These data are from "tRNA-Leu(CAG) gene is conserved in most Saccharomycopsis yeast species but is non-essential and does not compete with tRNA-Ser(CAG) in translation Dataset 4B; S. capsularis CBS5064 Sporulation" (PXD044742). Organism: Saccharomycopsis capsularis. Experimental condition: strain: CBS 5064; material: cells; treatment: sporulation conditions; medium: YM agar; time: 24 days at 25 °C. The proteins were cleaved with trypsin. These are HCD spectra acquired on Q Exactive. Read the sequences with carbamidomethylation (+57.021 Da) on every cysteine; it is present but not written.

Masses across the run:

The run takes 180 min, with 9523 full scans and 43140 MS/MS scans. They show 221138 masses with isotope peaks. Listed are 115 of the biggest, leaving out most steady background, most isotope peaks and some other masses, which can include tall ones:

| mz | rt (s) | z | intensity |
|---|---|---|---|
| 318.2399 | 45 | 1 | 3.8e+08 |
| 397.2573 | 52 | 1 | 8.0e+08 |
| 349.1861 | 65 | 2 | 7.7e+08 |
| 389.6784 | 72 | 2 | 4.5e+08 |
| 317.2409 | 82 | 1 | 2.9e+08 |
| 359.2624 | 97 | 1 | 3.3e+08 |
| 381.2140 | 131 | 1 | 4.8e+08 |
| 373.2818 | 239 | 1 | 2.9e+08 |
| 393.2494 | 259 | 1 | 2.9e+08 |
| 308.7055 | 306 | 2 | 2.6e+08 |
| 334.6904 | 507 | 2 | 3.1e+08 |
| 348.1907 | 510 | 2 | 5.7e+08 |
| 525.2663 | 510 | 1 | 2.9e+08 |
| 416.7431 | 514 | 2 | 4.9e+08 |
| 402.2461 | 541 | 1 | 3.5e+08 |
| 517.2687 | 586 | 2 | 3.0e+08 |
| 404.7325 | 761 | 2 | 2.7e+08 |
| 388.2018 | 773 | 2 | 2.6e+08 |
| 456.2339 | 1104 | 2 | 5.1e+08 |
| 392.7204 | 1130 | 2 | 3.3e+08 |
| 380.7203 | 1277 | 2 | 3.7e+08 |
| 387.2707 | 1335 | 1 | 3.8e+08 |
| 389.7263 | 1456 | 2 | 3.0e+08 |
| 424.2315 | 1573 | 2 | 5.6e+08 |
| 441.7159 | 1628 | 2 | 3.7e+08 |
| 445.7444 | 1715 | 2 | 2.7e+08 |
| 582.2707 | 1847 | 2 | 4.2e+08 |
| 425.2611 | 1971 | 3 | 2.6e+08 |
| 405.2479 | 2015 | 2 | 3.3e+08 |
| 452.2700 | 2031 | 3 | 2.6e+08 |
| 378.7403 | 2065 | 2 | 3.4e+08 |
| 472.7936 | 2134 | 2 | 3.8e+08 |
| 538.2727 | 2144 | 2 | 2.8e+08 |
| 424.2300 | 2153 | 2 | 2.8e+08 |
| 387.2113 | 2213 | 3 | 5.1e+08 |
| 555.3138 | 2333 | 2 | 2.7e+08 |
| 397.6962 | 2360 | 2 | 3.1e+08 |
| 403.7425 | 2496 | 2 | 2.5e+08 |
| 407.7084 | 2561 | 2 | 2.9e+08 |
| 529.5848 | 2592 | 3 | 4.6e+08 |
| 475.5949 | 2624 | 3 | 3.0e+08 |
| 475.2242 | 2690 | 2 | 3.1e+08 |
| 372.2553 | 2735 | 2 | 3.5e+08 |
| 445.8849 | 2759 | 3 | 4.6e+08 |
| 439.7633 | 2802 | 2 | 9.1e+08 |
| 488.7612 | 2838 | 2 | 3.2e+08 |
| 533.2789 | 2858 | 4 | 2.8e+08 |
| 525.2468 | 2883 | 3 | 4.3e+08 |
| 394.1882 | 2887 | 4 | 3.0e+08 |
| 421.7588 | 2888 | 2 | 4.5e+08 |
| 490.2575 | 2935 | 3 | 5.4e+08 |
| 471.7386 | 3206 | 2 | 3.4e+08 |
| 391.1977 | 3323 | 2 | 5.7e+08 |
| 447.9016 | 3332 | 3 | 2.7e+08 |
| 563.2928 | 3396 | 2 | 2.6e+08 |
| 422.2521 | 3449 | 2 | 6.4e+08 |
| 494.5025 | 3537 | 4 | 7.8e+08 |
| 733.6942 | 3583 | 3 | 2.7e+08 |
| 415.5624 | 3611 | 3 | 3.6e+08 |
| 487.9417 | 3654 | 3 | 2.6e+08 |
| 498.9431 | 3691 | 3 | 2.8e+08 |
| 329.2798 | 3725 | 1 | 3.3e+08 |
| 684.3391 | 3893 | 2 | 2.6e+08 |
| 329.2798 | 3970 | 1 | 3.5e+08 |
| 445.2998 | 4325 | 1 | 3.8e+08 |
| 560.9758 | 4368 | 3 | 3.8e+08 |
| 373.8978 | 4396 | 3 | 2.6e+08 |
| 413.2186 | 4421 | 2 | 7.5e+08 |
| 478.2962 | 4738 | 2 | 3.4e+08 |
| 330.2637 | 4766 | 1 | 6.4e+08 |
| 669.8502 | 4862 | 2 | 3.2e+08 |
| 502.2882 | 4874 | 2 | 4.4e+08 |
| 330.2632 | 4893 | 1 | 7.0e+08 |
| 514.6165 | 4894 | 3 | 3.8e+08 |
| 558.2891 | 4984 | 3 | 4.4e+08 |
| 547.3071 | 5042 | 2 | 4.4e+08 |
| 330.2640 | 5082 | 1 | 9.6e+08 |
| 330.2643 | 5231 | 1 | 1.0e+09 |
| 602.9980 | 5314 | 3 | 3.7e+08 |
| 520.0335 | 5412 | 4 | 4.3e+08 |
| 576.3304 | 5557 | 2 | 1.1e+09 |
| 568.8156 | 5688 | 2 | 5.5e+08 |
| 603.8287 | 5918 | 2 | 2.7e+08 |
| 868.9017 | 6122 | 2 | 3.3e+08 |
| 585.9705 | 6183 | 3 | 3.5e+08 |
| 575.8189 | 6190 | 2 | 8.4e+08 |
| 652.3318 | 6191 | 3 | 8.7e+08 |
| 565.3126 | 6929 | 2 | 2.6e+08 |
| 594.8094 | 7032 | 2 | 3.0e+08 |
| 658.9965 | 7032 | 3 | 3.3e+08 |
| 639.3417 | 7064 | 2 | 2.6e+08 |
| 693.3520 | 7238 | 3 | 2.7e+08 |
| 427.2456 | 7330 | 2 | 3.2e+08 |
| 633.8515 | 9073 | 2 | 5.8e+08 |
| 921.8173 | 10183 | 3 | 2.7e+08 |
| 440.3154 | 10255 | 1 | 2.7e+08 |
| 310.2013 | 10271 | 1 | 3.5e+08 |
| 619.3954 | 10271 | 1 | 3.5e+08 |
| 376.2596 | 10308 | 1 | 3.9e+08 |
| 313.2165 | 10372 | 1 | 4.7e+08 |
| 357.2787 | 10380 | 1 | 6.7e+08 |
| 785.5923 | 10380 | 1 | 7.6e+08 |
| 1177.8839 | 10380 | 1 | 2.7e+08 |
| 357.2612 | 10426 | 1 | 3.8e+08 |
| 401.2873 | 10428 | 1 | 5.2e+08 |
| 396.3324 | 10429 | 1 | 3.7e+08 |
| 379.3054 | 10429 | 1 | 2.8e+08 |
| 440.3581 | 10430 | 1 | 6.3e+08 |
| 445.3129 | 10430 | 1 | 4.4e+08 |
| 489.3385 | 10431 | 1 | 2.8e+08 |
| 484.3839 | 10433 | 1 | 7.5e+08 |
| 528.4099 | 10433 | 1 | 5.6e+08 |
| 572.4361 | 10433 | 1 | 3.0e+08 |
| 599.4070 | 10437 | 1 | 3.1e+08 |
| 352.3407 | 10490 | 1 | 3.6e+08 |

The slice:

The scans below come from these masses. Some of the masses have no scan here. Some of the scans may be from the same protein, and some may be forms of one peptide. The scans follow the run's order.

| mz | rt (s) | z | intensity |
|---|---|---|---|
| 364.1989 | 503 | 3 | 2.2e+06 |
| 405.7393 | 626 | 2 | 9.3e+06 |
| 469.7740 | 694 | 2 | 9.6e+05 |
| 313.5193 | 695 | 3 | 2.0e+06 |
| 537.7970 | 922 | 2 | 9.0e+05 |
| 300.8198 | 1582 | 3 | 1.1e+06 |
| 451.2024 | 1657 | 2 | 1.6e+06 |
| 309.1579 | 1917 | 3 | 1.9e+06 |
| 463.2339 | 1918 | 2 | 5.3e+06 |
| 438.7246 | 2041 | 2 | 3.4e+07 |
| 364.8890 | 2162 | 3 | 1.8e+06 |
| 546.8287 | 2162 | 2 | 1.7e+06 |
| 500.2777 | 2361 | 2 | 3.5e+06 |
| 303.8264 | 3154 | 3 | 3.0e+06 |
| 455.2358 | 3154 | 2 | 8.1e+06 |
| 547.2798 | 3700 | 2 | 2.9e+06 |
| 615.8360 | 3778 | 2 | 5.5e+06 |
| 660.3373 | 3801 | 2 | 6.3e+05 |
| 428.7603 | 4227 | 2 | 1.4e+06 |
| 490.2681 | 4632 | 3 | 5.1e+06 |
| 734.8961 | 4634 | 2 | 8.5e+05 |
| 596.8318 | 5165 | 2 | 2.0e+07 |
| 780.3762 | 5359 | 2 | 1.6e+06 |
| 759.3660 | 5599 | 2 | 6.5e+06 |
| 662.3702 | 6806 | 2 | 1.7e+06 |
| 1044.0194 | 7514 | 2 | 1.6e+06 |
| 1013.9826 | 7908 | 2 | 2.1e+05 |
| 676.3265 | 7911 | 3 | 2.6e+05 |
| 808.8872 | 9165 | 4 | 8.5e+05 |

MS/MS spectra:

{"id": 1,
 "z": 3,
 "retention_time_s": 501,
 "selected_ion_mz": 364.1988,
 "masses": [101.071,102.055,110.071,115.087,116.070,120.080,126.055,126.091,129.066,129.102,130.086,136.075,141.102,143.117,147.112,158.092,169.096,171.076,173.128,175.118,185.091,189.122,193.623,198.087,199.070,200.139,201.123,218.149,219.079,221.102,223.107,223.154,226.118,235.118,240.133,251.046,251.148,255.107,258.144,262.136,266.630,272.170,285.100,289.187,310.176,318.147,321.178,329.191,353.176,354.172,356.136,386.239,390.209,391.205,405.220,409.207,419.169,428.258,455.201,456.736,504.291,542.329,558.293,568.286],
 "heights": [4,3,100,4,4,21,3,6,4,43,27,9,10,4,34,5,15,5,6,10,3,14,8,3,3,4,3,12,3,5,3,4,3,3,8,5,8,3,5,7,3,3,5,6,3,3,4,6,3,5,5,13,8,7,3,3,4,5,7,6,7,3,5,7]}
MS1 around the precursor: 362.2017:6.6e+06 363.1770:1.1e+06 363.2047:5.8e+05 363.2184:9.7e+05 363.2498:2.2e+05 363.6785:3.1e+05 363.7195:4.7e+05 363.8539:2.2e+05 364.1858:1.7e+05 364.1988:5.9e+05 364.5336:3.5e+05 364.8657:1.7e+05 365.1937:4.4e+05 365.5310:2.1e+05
Ion assignments:
- y1 +K, 147.11
- y2 +A, 218.15
- y3 +A, 289.19
- y4 +P, 386.24
- y4++, 193.62
- b2 +HM(ox), 285.10
- b3 +A, 356.14
- b4 +V, 455.20
- b5 +L, 568.29
- b6++ +H, 353.18
- y1-H2O, 129.10
- y1-NH3, 130.09
- y2-H2O, 200.14
- y2-NH3, 201.12
- y6-NH3++, 310.18
- b2-CH4SO, 221.10
- b4-CH4SO, 391.21
- b5-CH4SO, 504.29
- internal PA-CO, 141.10
- internal PA, 169.10
- internal M(ox)A, 219.08
- internal LH-CO, 223.15
- internal HP, 235.12
- internal PAA, 240.13
- internal LH, 251.15
- internal M(ox)AV, 318.15
- Imm-H, 110.07
Proposed sequence: HM(ox)AVLHPAAK
Chance of being right: 99%
Lower-ranked matches: n/a
Protein: T-complex protein 1 subunit delta (DASC09_012760, A0AAV5QGW1, Saccharomycopsis crataegensis)

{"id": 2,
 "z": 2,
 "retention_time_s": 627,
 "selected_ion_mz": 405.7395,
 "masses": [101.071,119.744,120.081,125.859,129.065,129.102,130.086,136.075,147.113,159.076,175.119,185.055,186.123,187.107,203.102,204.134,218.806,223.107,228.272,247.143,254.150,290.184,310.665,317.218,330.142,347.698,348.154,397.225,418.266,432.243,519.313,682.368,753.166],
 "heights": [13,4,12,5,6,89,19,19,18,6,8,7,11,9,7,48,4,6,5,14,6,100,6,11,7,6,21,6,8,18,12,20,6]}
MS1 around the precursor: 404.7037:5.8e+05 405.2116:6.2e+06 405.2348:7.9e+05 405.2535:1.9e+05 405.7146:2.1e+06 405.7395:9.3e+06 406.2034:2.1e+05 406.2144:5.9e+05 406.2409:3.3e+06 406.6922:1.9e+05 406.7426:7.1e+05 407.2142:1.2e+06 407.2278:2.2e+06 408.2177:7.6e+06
Ion assignments:
- y1 +K, 147.11
- y2 +G, 204.13
- y3 +I, 317.22
- y4 +T, 418.27
- y5 +T, 519.31
- y6 +Y, 682.37
- y1-H2O, 129.10
- y1-NH3, 130.09
- y2-H2O, 186.12
- y2-NH3, 187.11
- precursor-NH3++, 397.23
- Imm-Y, 136.08
Proposed sequence: KYTTIGK
Chance of being right: 99%
Lower-ranked matches: n/a
Protein: Ribosomal 60S subunit protein L16A (DASC09_026570, A0AAV5QLA8, Saccharomycopsis crataegensis)

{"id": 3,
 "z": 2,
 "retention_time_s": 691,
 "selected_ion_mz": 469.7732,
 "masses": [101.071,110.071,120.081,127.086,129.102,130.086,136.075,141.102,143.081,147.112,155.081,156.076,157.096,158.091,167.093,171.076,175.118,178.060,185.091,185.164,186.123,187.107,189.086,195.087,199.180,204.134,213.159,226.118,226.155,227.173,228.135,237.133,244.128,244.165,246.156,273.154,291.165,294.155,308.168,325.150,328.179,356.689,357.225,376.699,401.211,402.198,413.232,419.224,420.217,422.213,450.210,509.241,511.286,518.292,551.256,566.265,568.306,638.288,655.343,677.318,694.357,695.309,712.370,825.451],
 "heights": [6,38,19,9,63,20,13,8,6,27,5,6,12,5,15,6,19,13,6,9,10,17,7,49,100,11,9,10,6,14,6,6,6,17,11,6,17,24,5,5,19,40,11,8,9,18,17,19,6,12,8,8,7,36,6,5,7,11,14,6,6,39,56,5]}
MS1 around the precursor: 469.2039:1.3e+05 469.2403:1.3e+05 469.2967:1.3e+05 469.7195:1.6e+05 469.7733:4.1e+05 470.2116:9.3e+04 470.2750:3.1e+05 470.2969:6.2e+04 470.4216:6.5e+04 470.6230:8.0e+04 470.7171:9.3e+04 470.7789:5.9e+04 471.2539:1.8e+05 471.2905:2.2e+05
Ion assignments:
- y1 +K, 147.11
- y2 +G, 204.13
- y3 +S, 291.17
- y4 +Q, 419.22
- y5 +V, 518.29
- y6 +H, 655.34
- y6++, 328.18
- y7 +G, 712.37
- y7++, 356.69
- y8 +I, 825.45
- y8++, 413.23
- b2 +LI, 227.17
- y1-H2O, 129.10
- y1-NH3, 130.09
- y2-H2O, 186.12
- y2-NH3, 187.11
- y3-H2O, 273.15
- y4-H2O, 401.21
- y4-NH3, 402.20
- y7-H2O, 694.36
- a2, 199.18
- internal GH-CO, 167.09
- internal GH, 195.09
- internal VQ, 228.14
- internal HV, 237.13
- internal GHV, 294.16
- internal IGH, 308.17
- internal GHVQ, 422.21
- Imm-Q, 101.07
- Imm-H, 110.07
Proposed sequence: LIGHVQSGK
Chance of being right: 99%
Lower-ranked matches: n/a
Protein: Ede1 protein (DASC09_058940, A0AAV5QWL4, Saccharomycopsis crataegensis)

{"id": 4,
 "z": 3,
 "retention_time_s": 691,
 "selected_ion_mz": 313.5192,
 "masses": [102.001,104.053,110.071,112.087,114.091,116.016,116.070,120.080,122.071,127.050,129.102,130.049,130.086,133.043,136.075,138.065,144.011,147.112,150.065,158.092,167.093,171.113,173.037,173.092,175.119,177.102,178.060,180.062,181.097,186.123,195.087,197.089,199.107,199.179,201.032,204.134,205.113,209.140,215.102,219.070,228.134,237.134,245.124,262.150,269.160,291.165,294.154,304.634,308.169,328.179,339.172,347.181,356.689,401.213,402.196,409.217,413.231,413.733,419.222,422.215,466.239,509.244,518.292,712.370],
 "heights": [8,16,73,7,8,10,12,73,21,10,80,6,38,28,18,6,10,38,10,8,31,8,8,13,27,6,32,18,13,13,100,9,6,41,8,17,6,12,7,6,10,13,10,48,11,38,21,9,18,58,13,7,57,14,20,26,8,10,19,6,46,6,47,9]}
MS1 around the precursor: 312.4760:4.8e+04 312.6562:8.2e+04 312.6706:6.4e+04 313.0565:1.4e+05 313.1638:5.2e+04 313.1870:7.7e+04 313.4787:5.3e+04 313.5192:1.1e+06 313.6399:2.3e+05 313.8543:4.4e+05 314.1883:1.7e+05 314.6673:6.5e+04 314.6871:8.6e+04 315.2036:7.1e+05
Same neutral mass as scan 3, in a different charge state and at about the same time. Recurring here: scan 3's y2, y3, y4, y5, y6++, y7, y7++ and y8++.
Ion assignments:
- y1 +K, 147.11
- y2 +G, 204.13
- y3 +S, 291.17
- y4 +Q, 419.22
- y5 +V, 518.29
- y6++ +H, 328.18
- y7 +G, 712.37
- y7++, 356.69
- y8++ +I, 413.23
- y1-H2O, 129.10
- y1-NH3, 130.09
- y2-H2O, 186.12
- y4-H2O, 401.21
- y4-NH3, 402.20
- a2, 199.18
- internal GHV, 294.15
- internal IGH, 308.17
- internal GHVQ, 422.22
- Imm-H, 110.07
Proposed sequence: LIGHVQSGK
Chance of being right: 99%
Lower-ranked matches: n/a
Protein: Ede1 protein (DASC09_058940, A0AAV5QWL4, Saccharomycopsis crataegensis)

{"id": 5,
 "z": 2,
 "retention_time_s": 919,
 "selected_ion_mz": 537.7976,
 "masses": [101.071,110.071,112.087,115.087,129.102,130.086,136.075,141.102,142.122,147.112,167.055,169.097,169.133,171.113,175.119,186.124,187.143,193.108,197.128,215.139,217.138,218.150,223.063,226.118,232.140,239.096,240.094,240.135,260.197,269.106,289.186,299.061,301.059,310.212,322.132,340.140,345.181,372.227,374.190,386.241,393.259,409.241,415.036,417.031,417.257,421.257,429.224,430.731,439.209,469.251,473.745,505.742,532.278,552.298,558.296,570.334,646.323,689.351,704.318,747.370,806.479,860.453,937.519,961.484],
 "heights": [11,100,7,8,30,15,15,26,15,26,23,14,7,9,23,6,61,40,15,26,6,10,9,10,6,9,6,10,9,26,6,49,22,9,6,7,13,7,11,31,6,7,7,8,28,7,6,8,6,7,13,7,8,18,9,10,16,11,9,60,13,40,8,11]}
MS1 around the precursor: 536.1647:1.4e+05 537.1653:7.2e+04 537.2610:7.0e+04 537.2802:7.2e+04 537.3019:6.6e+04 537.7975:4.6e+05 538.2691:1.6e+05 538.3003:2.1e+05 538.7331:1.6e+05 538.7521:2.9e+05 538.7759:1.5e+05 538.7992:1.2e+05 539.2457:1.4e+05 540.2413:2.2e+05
Against scan 1, the neutral mass is about 15.99 Da lighter. Recurring here: that scan's y1, y2, y3 and y4. Moved by the same mass, divided by the ion's charge: that scan's b2 to 269.11, b3 to 340.14, b4 to 439.21, b5 to 552.30, b6++ to 345.18.
Ion assignments:
- y1 +K, 147.11
- y2 +A, 218.15
- y3 +A, 289.19
- y4 +P, 386.24
- y8, 806.48
- y9 +M, 937.52
- b2 +HM, 269.11
- b3 +A, 340.14
- b4 +V, 439.21
- b5 +L, 552.30
- b6 +H, 689.35
- b6++, 345.18
- b8++ +PA, 429.22
- y1-H2O, 129.10
- y1-NH3, 130.09
- b3-H2O, 322.13
- internal PAA, 240.14
- internal AVLH, 421.26
- Imm-H, 110.07
Proposed sequence: HMAVLHPAAK
Chance of being right: 99%
Lower-ranked matches: n/a
Protein: T-complex protein 1 subunit delta (DASC09_012760, A0AAV5QGW1, Saccharomycopsis crataegensis)

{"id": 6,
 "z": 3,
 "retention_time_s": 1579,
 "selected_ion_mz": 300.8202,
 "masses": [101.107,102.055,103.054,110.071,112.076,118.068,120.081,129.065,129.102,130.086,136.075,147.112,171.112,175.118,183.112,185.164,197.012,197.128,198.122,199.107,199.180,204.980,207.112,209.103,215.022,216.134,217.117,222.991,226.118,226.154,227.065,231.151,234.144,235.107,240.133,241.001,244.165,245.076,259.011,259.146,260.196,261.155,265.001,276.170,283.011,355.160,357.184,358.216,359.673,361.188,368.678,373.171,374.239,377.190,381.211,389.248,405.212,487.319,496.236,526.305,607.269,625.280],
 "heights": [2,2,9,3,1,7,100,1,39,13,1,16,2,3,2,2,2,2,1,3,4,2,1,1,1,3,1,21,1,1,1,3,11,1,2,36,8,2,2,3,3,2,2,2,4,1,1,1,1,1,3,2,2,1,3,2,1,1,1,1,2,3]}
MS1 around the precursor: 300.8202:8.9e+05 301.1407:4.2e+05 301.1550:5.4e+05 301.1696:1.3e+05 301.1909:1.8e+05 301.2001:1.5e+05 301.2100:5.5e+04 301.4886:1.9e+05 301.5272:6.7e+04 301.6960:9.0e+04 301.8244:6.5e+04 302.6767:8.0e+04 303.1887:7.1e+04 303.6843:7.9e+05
Ion assignments:
- y1 +K, 147.11
- y2 +S, 234.14
- y3 +F, 381.21
- y4 +D, 496.24
- b3 +KEF, 405.21
- y1-H2O, 129.10
- y1-NH3, 130.09
- y2-H2O, 216.13
- y2-NH3, 217.12
- b2-H2O, 240.13
- a1, 101.11
- internal FS-CO, 207.11
- internal FS, 235.11
- Imm-E, 102.06
- Imm-F, 120.08
Proposed sequence: KEFDFSK
Chance of being right: 75%
Lower-ranked matches: KFEDFSK [15%]
These differ by one swap of neighbours.
Protein: Pseudouridine synthase (DASC09_043440, A0AAV5QRF0, Saccharomycopsis crataegensis), if the peptide is right

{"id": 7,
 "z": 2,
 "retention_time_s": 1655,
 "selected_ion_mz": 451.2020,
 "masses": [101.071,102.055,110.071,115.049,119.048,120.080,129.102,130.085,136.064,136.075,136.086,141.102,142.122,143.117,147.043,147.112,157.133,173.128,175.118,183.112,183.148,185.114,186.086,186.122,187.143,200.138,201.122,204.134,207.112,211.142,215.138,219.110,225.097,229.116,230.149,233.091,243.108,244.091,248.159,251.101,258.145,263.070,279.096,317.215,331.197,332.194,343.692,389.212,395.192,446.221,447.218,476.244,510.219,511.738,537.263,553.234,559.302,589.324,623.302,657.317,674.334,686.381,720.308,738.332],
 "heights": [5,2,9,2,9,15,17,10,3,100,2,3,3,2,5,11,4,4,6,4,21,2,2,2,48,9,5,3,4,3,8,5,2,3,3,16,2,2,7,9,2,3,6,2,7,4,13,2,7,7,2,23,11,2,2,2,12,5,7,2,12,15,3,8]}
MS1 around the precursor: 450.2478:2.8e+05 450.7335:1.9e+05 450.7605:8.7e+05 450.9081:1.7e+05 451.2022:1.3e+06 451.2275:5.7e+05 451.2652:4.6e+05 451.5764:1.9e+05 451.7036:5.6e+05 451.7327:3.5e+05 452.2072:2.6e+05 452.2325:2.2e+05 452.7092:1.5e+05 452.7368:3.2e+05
Ion assignments:
- y1 +K, 147.11
- y2 +T, 248.16
- y3 +M(ox), 395.19
- y4 +D, 510.22
- y5 +I, 623.30
- y6 +D, 738.33
- b2 +YD, 279.10
- y1-H2O, 129.10
- y1-NH3, 130.09
- y2-H2O, 230.15
- y3-CH4SO, 331.20
- y4-CH4SO, 446.22
- y5-CH4SO, 559.30
- y6-CH4SO, 674.33
- a2, 251.10
- Imm-Y, 136.08
Proposed sequence: YDIDM(ox)TK
Chance of being right: 95%
Lower-ranked matches: n/a
Protein: 4Fe-4S ferredoxin-type domain-containing protein (DASC09_036420, A0AAV5QP03, Saccharomycopsis crataegensis)

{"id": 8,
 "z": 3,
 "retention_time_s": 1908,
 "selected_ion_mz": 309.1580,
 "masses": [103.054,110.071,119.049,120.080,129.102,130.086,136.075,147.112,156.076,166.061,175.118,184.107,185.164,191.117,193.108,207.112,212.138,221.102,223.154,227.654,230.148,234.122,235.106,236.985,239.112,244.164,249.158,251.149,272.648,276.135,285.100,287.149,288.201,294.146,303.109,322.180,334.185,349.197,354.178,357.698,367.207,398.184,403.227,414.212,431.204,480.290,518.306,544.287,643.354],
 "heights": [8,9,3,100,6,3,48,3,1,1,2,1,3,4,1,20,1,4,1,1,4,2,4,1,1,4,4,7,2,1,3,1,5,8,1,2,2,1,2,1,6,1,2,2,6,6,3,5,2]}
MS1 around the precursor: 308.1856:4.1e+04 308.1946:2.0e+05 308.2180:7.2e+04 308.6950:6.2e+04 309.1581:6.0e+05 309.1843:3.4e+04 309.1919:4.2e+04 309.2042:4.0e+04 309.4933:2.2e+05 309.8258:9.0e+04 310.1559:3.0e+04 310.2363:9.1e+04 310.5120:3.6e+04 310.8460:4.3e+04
Ion assignments:
- y1 +K, 147.11
- y2 +M(ox), 294.15
- y3 +H, 431.20
- y4 +L, 544.29
- y4++, 272.65
- y5++ +Y, 354.18
- y1-H2O, 129.10
- y1-NH3, 130.09
- y2-CH4SO, 230.15
- y2-H2O, 276.14
- y3-CH4SO, 367.21
- y4-CH4SO, 480.29
- y5-CH4SO, 643.35
- y5-CH4SO++, 322.18
- a2, 191.12
- internal AY-CO, 207.11
- internal LH-CO, 223.15
- internal AY, 235.11
- internal LH, 251.15
- internal HM(ox), 285.10
- internal LHM(ox), 398.18
- internal YLH, 414.21
- Imm-H, 110.07
- Imm-F, 120.08
- Imm-Y, 136.08
Proposed sequence: FAYLHM(ox)K
Chance of being right: 99%
Lower-ranked matches: n/a
Protein: Ribosomal 60S subunit protein L31A (DASC09_009320, A0AAV5QG42, Saccharomycopsis crataegensis)

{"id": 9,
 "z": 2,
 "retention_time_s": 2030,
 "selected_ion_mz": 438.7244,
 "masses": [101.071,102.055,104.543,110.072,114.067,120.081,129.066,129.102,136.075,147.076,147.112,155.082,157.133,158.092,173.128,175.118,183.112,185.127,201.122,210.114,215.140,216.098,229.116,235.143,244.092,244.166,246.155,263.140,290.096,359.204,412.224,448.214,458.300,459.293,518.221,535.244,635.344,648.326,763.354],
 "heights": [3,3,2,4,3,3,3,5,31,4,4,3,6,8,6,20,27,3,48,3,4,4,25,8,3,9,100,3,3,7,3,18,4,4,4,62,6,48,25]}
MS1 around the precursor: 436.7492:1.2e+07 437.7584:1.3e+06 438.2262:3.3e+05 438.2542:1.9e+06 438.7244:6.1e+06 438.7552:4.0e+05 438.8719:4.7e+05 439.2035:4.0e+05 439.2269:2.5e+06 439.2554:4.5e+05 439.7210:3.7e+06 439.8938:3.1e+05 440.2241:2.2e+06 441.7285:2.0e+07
Ion assignments:
- y1 +R, 175.12
- y2 +A, 246.16
- y4 +SD, 448.21
- y5 +S, 535.24
- y6 +I, 648.33
- y7 +D, 763.35
- b2 +LD, 229.12
- y1-NH3, 158.09
- y4-NH3++, 216.10
- y5-NH3, 518.22
- a2, 201.12
- internal SSD, 290.10
Proposed sequence: LDISSDAR
Chance of being right: 99%
Lower-ranked matches: n/a
Protein: non-chaperonin molecular chaperone ATPase (DASC09_016830, A0AAV5QHV0, Saccharomycopsis crataegensis)

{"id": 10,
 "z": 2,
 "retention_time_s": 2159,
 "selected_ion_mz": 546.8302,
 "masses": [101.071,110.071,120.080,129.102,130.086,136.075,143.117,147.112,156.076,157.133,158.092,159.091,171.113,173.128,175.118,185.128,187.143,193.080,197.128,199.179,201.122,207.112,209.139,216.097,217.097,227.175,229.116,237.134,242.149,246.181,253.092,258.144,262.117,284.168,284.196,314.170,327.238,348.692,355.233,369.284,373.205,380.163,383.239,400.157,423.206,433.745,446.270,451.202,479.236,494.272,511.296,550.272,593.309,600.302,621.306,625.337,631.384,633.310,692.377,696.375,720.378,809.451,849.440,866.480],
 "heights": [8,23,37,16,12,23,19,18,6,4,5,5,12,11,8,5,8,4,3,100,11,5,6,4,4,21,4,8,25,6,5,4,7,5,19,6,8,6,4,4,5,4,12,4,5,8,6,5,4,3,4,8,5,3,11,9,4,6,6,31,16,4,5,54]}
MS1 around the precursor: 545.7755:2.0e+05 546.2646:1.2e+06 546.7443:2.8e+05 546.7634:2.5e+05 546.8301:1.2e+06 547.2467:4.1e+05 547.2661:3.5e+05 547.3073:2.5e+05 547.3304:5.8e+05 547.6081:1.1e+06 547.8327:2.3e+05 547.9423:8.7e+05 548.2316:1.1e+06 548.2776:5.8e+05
Ion assignments:
- y1 +K, 147.11
- y2 +V, 246.18
- y3 +H, 383.24
- y4 +Q, 511.30
- y5 +N, 625.34
- y6 +A, 696.38
- y6++, 348.69
- y7 +I, 809.45
- y8 +G, 866.48
- y8++, 433.75
- b2 +II, 227.18
- b3 +G, 284.20
- y1-H2O, 129.10
- y1-NH3, 130.09
- y4-NH3, 494.27
- a2, 199.18
- internal IG-CO, 143.12
- internal IA-CO, 157.13
- internal IG, 171.11
- internal IA, 185.13
- internal HV-CO, 209.14
- internal HV, 237.13
- internal GIA, 242.15
- internal IGIA, 355.23
- internal ANQH, 451.20
- internal NQHV, 479.24
- Imm-Q, 101.07
- Imm-H, 110.07
Proposed sequence: IIGIANQHVK
Chance of being right: 99%
Lower-ranked matches: n/a
Protein: Pentafunctional AROM polypeptide (DASC09_047580, A0AAV5QRL4, Saccharomycopsis crataegensis)

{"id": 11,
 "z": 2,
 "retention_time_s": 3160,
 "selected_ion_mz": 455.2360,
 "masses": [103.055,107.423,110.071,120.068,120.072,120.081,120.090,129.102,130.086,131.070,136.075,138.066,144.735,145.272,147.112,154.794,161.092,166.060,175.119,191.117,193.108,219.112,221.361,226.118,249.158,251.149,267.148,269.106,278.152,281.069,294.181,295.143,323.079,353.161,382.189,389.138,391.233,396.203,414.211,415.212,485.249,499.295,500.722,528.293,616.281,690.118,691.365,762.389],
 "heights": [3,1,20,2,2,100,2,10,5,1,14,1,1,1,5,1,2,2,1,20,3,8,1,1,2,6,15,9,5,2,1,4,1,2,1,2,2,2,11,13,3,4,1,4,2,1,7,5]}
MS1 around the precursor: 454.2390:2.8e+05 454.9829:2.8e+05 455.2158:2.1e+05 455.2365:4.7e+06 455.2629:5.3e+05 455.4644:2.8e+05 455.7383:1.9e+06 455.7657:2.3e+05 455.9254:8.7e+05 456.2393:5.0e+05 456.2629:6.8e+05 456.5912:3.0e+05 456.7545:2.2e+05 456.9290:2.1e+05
Relative to scan 8, this peptide measures about 15.99 Da lighter. Shared peaks include that scan's y1. Moved by the same mass: that scan's y2 to 278.15, y3 to 415.21, y4 to 528.29.
Ion assignments:
- y1 +K, 147.11
- y2 +M, 278.15
- y3 +H, 415.21
- y4 +L, 528.29
- y5 +Y, 691.37
- y6 +A, 762.39
- b2 +FA, 219.11
- b6++, 382.19
- y1-H2O, 129.10
- y1-NH3, 130.09
- a2, 191.12
- internal LH, 251.15
- internal HM, 269.11
- internal YLH, 414.21
- internal AYLH, 485.25
- Imm-H, 110.07
- Imm-F, 120.08
- Imm-Y, 136.08
Proposed sequence: FAYLHMK
Chance of being right: 99%
Lower-ranked matches: n/a
Protein: Ribosomal 60S subunit protein L31A (DASC09_009320, A0AAV5QG42, Saccharomycopsis crataegensis)

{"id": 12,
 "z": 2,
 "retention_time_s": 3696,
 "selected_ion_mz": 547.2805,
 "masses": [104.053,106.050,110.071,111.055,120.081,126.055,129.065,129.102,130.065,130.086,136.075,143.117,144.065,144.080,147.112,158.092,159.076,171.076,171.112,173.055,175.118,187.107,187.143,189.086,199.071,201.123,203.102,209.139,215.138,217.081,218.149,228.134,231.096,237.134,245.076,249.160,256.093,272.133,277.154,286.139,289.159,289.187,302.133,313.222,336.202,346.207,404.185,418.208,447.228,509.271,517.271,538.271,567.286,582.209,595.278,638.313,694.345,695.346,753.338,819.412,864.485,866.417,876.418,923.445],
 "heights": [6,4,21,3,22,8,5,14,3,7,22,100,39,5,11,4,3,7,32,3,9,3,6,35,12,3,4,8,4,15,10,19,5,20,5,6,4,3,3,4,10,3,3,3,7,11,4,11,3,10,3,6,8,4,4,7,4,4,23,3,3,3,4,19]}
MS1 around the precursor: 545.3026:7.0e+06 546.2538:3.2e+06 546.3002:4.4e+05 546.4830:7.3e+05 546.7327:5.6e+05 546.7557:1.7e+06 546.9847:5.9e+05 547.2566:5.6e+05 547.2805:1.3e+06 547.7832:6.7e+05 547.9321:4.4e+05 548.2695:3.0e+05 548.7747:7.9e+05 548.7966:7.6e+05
Ion assignments:
- y1 +K, 147.11
- y2 +A, 218.15
- y3 +A, 289.19
- y4 +G, 346.21
- y5 +Y, 509.27
- y6 +E, 638.31
- y7 +D, 753.34
- y8 +L, 866.42
- y9 +G, 923.45
- b2 +GL, 171.11
- b3 +G, 228.13
- y1-H2O, 129.10
- y1-NH3, 130.09
- y2-NH3, 201.12
- a2, 143.12
- precursor-H2O++, 538.27
- internal GA, 129.07
- internal DE-CO, 217.08
- internal DE, 245.08
- internal GLD, 286.14
- Imm-Y, 136.08
Proposed sequence: GLGLDEYGAAK
Chance of being right: 99%
Lower-ranked matches: n/a
Protein: RuvB-like helicase (DASC09_033060, A0AAV5QMP4, Saccharomycopsis crataegensis)

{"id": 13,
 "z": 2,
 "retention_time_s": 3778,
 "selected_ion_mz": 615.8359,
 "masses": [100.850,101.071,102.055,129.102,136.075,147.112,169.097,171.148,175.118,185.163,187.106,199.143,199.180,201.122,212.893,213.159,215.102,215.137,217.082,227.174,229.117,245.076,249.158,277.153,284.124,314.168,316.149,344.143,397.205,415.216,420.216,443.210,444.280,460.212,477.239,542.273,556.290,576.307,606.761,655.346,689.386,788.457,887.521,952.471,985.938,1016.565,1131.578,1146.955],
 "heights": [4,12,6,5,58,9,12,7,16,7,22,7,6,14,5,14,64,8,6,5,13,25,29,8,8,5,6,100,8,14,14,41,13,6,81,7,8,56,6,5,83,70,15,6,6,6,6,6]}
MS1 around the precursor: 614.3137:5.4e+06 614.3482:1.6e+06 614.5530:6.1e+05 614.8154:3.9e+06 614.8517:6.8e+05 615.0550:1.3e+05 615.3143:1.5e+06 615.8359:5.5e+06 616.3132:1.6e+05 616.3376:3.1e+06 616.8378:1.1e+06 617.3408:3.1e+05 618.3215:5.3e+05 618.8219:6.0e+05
Ion assignments:
- y1 +R, 175.12
- y4 +GST, 420.22
- y5 +G, 477.24
- y6 +V, 576.31
- y7 +L, 689.39
- y8 +V, 788.46
- y9 +V, 887.52
- y10 +E, 1016.57
- b2 +VD, 215.10
- b3 +E, 344.14
- b4 +V, 443.21
- b5 +V, 542.27
- y5-NH3, 460.21
- a2, 187.11
- a3, 316.15
- a4, 415.22
- internal VV-CO, 171.15
- internal VL-CO, 185.16
- internal VV, 199.14
- internal EV-CO, 201.12
- internal VL, 213.16
- internal DE-CO, 217.08
- internal EV, 229.12
- internal DE, 245.08
- Imm-E, 102.06
Proposed sequence: VDEVVLVGGSTR
Chance of being right: 99%
Lower-ranked matches: n/a
Protein: non-chaperonin molecular chaperone ATPase (DASC09_016830, A0AAV5QHV0, Saccharomycopsis crataegensis)

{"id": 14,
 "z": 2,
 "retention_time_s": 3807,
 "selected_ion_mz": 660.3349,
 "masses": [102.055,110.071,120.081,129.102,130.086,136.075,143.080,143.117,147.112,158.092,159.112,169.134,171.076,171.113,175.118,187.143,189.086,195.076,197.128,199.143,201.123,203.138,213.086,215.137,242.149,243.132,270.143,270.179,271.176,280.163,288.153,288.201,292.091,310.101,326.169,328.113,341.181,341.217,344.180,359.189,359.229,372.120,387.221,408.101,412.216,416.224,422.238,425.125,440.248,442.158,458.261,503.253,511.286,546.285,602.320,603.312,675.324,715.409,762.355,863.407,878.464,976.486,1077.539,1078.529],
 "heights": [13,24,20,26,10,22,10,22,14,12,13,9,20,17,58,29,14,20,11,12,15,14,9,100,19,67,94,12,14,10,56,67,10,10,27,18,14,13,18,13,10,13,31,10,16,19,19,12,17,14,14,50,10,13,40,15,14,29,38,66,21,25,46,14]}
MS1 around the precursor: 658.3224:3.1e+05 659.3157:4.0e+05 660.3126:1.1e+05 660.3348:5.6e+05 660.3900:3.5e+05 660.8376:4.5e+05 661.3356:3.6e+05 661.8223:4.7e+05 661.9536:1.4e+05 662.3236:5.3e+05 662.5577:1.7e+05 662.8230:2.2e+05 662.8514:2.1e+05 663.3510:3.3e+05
Ion assignments:
- y1 +R, 175.12
- y2 +L, 288.20
- y4 +EE, 546.29
- y5 +E, 675.32
- y6 +S, 762.36
- y7 +T, 863.41
- y8 +I, 976.49
- y9 +T, 1077.54
- b2 +IE, 243.13
- b3 +T, 344.18
- y1-NH3, 158.09
- y2-NH3, 271.18
- b3-H2O, 326.17
- a2, 215.14
- Imm-E, 102.06
Proposed sequence: IETITSEEELR
Chance of being right: 99%
Lower-ranked matches: n/a
Protein: Csr1 protein (DASC09_027300, A0AAV5QM39, Saccharomycopsis crataegensis)

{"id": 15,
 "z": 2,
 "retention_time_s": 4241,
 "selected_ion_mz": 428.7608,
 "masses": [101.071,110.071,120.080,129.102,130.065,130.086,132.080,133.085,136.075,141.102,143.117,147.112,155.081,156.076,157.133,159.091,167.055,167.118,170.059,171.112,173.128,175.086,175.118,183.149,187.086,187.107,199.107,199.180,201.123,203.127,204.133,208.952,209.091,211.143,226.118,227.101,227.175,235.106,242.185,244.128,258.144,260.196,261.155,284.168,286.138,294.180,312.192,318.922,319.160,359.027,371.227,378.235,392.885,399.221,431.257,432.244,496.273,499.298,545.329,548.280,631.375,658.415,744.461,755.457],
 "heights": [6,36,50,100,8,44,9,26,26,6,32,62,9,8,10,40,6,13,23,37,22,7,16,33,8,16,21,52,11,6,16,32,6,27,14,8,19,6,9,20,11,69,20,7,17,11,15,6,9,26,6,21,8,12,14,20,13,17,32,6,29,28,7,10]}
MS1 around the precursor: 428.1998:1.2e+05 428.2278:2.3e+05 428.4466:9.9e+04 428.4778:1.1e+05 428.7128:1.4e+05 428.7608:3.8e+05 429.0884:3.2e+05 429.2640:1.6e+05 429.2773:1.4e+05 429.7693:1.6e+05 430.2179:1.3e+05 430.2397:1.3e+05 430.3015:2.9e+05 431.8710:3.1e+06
Ion assignments:
- y1 +K, 147.11
- y2 +L, 260.20
- y4 +GD, 432.24
- y5 +L, 545.33
- y6 +L, 658.42
- y7 +P, 755.46
- y7++, 378.24
- b2 +TP, 199.11
- b3 +L, 312.19
- y1-H2O, 129.10
- y1-NH3, 130.09
- y2-H2O, 242.19
- b3-H2O, 294.18
- a2, 171.11
- internal LGD, 286.14
- internal LLGD, 399.22
- internal PLLGD, 496.27
Proposed sequence: TPLLGDLK
Chance of being right: 99%
Lower-ranked matches: n/a
Protein: dihydroxy-acid dehydratase (DASC09_048120, A0AAV5QSD2, Saccharomycopsis crataegensis)

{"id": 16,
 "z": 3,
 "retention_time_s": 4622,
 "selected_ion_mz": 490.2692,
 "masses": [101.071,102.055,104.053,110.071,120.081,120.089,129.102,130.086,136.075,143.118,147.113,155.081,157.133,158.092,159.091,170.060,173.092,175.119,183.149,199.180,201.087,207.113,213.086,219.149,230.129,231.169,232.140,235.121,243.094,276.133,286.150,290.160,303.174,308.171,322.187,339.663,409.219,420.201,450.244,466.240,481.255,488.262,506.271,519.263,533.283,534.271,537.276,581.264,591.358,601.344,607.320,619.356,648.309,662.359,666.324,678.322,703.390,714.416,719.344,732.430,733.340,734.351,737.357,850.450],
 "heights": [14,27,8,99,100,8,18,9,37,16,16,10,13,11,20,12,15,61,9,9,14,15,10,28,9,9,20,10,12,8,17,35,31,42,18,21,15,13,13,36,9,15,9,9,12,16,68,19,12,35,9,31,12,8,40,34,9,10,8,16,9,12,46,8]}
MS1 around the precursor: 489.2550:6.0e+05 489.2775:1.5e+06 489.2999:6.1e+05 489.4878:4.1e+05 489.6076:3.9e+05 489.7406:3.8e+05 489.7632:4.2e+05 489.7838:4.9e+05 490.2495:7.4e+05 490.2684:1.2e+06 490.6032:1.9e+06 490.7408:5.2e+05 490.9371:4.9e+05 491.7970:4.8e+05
Ion assignments:
- y1 +R, 175.12
- y2 +Q, 303.17
- y3 +F, 450.24
- y4 +S, 537.28
- y5 +E, 666.32
- y6 +A, 737.36
- b3 +GIH, 308.17
- b5 +PT, 506.27
- b6 +I, 619.36
- b7 +I, 732.43
- y1-NH3, 158.09
- y2-NH3, 286.15
- y4-H2O, 519.26
- y5-H2O, 648.31
- y6-H2O, 719.34
- b3-H2O, 290.16
- b5-H2O, 488.26
- b6-H2O, 601.34
- a2, 143.12
- a6, 591.36
- internal AE-CO, 173.09
- internal AE, 201.09
- internal FQ, 276.13
- Imm-Q, 101.07
- Imm-E, 102.06
- Imm-H, 110.07
- Imm-F, 120.08
Proposed sequence: GIHPTIIAESFQR
Chance of being right: 99%
Lower-ranked matches: n/a
Protein: T-complex protein 1 subunit delta (DASC09_012760, A0AAV5QGW1, Saccharomycopsis crataegensis)

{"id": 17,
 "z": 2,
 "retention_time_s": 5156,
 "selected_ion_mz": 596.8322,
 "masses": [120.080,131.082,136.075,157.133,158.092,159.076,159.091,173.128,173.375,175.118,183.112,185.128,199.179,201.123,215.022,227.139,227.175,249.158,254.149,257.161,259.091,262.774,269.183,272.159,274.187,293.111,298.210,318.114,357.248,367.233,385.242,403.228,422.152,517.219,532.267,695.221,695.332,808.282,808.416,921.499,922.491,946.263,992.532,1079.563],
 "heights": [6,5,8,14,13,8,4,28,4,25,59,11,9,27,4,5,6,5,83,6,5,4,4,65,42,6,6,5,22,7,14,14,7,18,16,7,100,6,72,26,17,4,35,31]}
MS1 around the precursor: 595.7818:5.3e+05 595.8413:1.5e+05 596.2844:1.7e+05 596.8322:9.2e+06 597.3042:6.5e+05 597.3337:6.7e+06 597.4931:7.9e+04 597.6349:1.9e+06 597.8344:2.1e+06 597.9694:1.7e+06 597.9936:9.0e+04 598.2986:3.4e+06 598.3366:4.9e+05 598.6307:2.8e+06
Ion assignments:
- y1 +R, 175.12
- y2 +V, 274.19
- y3 +E, 403.23
- y4 +E, 532.27
- y5 +Y, 695.33
- y6 +I, 808.42
- y7 +L, 921.50
- y8 +A, 992.53
- y9 +S, 1079.56
- b2 +IS, 201.12
- b3 +A, 272.16
- b4 +L, 385.24
- y1-NH3, 158.09
- y2-NH3, 257.16
- b2-H2O, 183.11
- b3-H2O, 254.15
- b4-H2O, 367.23
- a2, 173.13
- a4, 357.25
- internal SA-CO, 131.08
- internal AL-CO, 157.13
- internal SA, 159.08
- internal AL, 185.13
- internal LI-CO, 199.18
- internal LI, 227.18
- internal EE, 259.09
- internal YE, 293.11
- internal ALI, 298.21
- internal YEE, 422.15
- Imm-Y, 136.08
Proposed sequence: ISALIYEEVR
Chance of being right: 99%
Lower-ranked matches: n/a
Protein: Histone H4 (DASC09_001560, A0AAV5QDU9, Saccharomycopsis crataegensis)

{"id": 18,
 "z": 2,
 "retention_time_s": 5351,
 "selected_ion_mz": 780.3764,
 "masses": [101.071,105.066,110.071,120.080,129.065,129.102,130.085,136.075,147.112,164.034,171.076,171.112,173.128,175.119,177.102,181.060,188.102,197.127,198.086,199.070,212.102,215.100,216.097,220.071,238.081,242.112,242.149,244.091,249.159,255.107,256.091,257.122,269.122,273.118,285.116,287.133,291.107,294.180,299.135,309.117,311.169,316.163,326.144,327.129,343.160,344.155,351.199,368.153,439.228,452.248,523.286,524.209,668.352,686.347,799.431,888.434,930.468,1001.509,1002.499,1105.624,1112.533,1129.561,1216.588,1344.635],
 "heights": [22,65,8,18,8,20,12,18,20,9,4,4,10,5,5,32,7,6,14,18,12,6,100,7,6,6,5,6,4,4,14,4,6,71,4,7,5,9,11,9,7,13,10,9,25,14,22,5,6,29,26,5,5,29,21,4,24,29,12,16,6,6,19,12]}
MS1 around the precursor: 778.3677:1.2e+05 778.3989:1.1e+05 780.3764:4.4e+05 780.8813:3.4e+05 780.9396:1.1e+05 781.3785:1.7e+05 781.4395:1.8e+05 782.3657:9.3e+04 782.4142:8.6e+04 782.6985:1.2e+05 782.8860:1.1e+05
Ion assignments:
- y1 +K, 147.11
- y2 +F, 294.18
- y3 +G, 351.20
- y4 +T, 452.25
- y5 +A, 523.29
- y6 +Y, 686.35
- y7 +L, 799.43
- y8 +M, 930.47
- y9 +A, 1001.51
- y10 +Q, 1129.56
- y11 +S, 1216.59
- y13 +GA, 1344.64
- b2 +SQ, 216.10
- b3 +G, 273.12
- b4 +A, 344.16
- y1-H2O, 129.10
- y1-NH3, 130.09
- y10-NH3, 1112.53
- b2-H2O, 198.09
- b2-NH3, 199.07
- b3-H2O, 255.11
- b3-NH3, 256.09
- b4-H2O, 326.14
- b4-NH3, 327.13
- a2, 188.10
- a4, 316.16
- internal GA, 129.07
- internal QGA, 257.12
- internal ASQ-H2O, 269.12
- internal ASQ, 287.13
- Imm-Q, 101.07
- Imm-F, 120.08
- Imm-Y, 136.08
Proposed sequence: SQGASQAMLYATGFK
Chance of being right: 99%
Lower-ranked matches: n/a
Protein: dihydroxy-acid dehydratase (DASC09_048120, A0AAV5QSD2, Saccharomycopsis crataegensis)

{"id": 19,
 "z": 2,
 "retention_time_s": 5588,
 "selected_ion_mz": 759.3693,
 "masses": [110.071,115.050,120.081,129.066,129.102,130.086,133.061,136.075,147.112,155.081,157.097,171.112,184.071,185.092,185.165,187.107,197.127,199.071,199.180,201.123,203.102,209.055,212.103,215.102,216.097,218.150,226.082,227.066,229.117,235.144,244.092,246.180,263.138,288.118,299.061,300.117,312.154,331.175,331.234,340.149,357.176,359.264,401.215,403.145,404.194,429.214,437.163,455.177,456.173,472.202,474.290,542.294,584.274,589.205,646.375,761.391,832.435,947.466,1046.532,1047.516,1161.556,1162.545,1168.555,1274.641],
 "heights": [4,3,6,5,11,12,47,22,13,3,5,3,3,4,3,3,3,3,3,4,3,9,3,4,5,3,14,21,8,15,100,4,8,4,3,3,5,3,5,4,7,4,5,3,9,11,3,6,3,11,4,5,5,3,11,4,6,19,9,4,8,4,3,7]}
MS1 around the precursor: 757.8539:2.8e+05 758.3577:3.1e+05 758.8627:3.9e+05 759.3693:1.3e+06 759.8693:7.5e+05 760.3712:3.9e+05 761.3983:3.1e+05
Ion assignments:
- y1 +K, 147.11
- y2 +V, 246.18
- y3 +L, 359.26
- y4 +D, 474.29
- y6 +TA, 646.38
- y8 +AD, 832.44
- y9 +D, 947.47
- y10 +V, 1046.53
- y11 +D, 1161.56
- y12 +L, 1274.64
- b2 +DQ, 244.09
- b3 +L, 357.18
- b4 +D, 472.20
- y1-H2O, 129.10
- y1-NH3, 130.09
- b2-H2O, 226.08
- b2-NH3, 227.07
- b3-NH3, 340.15
- b4-NH3, 455.18
- a2, 216.10
- internal DV-CO, 187.11
- internal LD-CO, 201.12
- internal DV, 215.10
- internal LD, 229.12
- internal ADT, 288.12
- internal DADT, 403.15
Proposed sequence: DQLDVDADTADLVK
Chance of being right: 99%
Lower-ranked matches: n/a
Protein: Ribosomal 40S subunit protein S17B (DASC09_033100, A0AAV5QN69, Saccharomycopsis crataegensis)

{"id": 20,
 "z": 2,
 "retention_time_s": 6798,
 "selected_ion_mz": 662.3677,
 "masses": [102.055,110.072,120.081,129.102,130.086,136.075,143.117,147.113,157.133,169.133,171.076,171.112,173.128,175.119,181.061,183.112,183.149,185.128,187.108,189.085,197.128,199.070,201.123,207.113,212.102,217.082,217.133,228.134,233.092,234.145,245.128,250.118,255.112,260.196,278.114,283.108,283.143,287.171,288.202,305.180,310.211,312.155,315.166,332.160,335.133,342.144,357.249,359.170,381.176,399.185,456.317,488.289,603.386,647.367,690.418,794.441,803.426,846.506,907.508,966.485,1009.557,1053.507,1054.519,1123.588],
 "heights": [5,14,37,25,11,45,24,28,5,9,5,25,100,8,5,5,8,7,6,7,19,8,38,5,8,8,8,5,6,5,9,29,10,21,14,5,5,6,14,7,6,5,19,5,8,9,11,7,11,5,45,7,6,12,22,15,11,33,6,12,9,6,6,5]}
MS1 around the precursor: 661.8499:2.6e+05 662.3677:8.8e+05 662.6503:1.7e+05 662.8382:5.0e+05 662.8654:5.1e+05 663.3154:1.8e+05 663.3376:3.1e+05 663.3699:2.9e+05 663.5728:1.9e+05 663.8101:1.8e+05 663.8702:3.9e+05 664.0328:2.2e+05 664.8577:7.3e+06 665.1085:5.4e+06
Ion assignments:
- y1 +K, 147.11
- y2 +L, 260.20
- y4 +PV, 456.32
- y5 +F, 603.39
- y6 +S, 690.42
- y8 +GV, 846.51
- b2 +SL, 201.12
- b3 +N, 315.17
- y1-H2O, 129.10
- y1-NH3, 130.09
- b2-H2O, 183.11
- a2, 173.13
- a3, 287.17
- internal PV-CO, 169.13
- internal VS, 187.11
- internal PV, 197.13
- internal FP-CO, 217.13
- internal LN, 228.13
- internal FP, 245.13
- internal NY-CO, 250.12
- internal NY, 278.11
- internal PVL, 310.21
- internal SFP, 332.16
- internal NYG, 335.13
- Imm-F, 120.08
- Imm-Y, 136.08
Proposed sequence: SLNYGVSFPVLK
Chance of being right: 99%
Lower-ranked matches: n/a
Protein: Glutathione peroxidase (DASC09_047550, A0AAV5QT62, Saccharomycopsis crataegensis)

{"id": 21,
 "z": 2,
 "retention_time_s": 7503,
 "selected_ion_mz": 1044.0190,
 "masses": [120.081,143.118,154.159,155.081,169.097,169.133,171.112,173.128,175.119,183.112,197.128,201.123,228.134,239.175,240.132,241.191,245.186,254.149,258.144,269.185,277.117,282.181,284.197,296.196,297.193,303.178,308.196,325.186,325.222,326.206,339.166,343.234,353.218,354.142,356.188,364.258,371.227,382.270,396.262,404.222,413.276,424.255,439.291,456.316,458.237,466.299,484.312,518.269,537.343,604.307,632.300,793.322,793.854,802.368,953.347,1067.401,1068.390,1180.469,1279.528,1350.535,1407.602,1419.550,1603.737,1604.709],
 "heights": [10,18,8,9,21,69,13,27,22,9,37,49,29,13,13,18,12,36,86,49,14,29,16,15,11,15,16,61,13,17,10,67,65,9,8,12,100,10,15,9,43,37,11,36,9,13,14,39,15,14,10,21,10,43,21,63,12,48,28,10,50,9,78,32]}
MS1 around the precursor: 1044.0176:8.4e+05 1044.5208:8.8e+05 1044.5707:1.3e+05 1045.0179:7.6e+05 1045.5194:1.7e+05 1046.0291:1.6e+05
Ion assignments: -
Proposed sequence: unassigned

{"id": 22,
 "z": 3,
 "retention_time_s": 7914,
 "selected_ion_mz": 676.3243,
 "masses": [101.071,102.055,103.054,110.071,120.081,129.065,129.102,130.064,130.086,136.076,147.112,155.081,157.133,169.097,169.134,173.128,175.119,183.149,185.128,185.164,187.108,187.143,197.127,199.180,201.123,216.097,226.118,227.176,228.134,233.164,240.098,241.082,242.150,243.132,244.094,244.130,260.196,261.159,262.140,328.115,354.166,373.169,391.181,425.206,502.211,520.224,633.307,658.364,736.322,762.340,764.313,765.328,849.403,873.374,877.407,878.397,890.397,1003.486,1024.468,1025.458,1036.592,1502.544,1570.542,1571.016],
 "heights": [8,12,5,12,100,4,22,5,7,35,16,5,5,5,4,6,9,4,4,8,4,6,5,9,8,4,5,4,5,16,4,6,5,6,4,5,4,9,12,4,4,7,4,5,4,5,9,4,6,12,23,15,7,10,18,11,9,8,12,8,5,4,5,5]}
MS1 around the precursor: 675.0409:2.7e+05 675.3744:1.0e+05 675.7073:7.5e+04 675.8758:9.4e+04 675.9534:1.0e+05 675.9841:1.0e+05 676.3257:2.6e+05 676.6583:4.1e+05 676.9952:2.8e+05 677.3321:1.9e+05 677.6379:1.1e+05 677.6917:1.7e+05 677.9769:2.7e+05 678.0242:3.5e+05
Ion assignments:
- y1 +K, 147.11
- y2 +D, 262.14
- y3 +E, 391.18
- y4 +E, 520.22
- y5 +L, 633.31
- y6 +E, 762.34
- y7 +Q, 890.40
- y8 +L, 1003.49
- b6, 764.31
- b7 +I, 877.41
- b8 +F, 1024.47
- y1-H2O, 129.10
- y1-NH3, 130.09
- y2-H2O, 244.13
- y3-H2O, 373.17
- y4-H2O, 502.21
- y7-NH3, 873.37
- a6, 736.32
- a7, 849.40
- internal IF-CO, 233.16
- internal LQ, 242.15
- internal EI, 243.13
- internal IF, 261.16
- Imm-Q, 101.07
- Imm-E, 102.06
- Imm-F, 120.08
- Imm-Y, 136.08
Proposed sequence: AERDYEIFLQELEEDK
Chance of being right: 99%
Lower-ranked matches: n/a
Protein: 60S ribosomal export protein NMD3 (DASC09_005220, A0AAV5QF09, Saccharomycopsis crataegensis)

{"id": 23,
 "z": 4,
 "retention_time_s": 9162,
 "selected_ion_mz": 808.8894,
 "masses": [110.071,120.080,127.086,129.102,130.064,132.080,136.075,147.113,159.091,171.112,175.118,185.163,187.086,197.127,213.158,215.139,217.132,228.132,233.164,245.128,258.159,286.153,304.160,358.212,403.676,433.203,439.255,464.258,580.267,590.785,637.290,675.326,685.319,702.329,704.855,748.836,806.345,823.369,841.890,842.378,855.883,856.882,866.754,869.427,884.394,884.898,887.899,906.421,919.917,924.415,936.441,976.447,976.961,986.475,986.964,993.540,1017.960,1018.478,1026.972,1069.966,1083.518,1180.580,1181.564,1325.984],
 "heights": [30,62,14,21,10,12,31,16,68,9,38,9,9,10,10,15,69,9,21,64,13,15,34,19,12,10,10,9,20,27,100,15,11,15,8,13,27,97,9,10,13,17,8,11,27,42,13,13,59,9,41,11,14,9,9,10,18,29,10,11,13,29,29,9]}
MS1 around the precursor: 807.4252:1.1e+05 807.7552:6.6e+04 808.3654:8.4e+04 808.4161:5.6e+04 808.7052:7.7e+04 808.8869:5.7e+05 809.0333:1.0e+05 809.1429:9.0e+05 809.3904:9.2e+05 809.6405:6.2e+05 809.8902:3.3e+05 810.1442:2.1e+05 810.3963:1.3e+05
Ion assignments: -
Proposed sequence: unassigned

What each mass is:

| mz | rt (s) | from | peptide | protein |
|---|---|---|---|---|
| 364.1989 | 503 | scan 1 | HM(ox)AVLHPAAK | T-complex protein 1 subunit delta (A0AAV5QGW1) |
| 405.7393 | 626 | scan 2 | KYTTIGK | Ribosomal 60S subunit protein L16A (A0AAV5QLA8) |
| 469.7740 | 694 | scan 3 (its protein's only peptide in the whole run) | LIGHVQSGK | Ede1 protein (A0AAV5QWL4) (rests on one peptide) |
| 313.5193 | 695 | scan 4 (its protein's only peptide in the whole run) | LIGHVQSGK | Ede1 protein (A0AAV5QWL4) (rests on one peptide) |
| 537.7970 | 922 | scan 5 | HMAVLHPAAK | T-complex protein 1 subunit delta (A0AAV5QGW1) |
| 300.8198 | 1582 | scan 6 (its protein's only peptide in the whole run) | KEFDFSK (uncertain) | Pseudouridine synthase (A0AAV5QRF0), if the peptide is right (rests on one peptide) |
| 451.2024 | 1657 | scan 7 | YDIDM(ox)TK | 4Fe-4S ferredoxin-type domain-containing protein (A0AAV5QP03) |
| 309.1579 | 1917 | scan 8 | FAYLHM(ox)K | Ribosomal 60S subunit protein L31A (A0AAV5QG42) |
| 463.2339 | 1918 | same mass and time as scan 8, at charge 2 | FAYLHM(ox)K | Ribosomal 60S subunit protein L31A (A0AAV5QG42) |
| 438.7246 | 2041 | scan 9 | LDISSDAR | non-chaperonin molecular chaperone ATPase (A0AAV5QHV0) |
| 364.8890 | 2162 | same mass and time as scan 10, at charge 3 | IIGIANQHVK | Pentafunctional AROM polypeptide (A0AAV5QRL4) |
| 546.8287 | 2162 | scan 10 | IIGIANQHVK | Pentafunctional AROM polypeptide (A0AAV5QRL4) |
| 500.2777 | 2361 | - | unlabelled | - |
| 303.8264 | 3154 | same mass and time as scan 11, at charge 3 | FAYLHMK | Ribosomal 60S subunit protein L31A (A0AAV5QG42) |
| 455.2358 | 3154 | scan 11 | FAYLHMK | Ribosomal 60S subunit protein L31A (A0AAV5QG42) |
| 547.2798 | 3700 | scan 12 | GLGLDEYGAAK | RuvB-like helicase (A0AAV5QMP4) |
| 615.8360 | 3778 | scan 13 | VDEVVLVGGSTR | non-chaperonin molecular chaperone ATPase (A0AAV5QHV0) |
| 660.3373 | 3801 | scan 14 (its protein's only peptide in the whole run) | IETITSEEELR | Csr1 protein (A0AAV5QM39) (rests on one peptide) |
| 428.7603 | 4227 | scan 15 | TPLLGDLK | dihydroxy-acid dehydratase (A0AAV5QSD2) |
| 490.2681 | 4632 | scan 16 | GIHPTIIAESFQR | T-complex protein 1 subunit delta (A0AAV5QGW1) |
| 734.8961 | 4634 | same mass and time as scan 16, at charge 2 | GIHPTIIAESFQR | T-complex protein 1 subunit delta (A0AAV5QGW1) |
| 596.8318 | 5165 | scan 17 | ISALIYEEVR | Histone H4 (A0AAV5QDU9) |
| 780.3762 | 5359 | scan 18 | SQGASQAMLYATGFK | dihydroxy-acid dehydratase (A0AAV5QSD2) |
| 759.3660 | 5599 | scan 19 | DQLDVDADTADLVK | Ribosomal 40S subunit protein S17B (A0AAV5QN69) |
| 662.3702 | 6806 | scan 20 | SLNYGVSFPVLK | Glutathione peroxidase (A0AAV5QT62) |
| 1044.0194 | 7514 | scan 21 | unlabelled | - |
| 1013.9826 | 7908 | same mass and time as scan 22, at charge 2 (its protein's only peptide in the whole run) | AERDYEIFLQELEEDK | 60S ribosomal export protein NMD3 (A0AAV5QF09) (rests on one peptide) |
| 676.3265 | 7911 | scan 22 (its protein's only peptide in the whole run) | AERDYEIFLQELEEDK | 60S ribosomal export protein NMD3 (A0AAV5QF09) (rests on one peptide) |
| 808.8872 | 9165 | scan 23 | unlabelled | - |

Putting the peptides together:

- Scans 1, 5 and 16: 2 peptides of T-complex protein 1 subunit delta (DASC09_012760, A0AAV5QGW1, Saccharomycopsis crataegensis). These scans cover residues 73-82 and 120-132 of its 535 residues.
- Scans 9 and 13: 2 peptides of non-chaperonin molecular chaperone ATPase (DASC09_016830, A0AAV5QHV0, Saccharomycopsis crataegensis). These scans cover residues 251-258 and 331-342 of its 610 residues.
- Scans 15 and 18: 2 peptides of dihydroxy-acid dehydratase (DASC09_048120, A0AAV5QSD2, Saccharomycopsis crataegensis). These scans cover residues 37-51 and 328-335 of its 586 residues.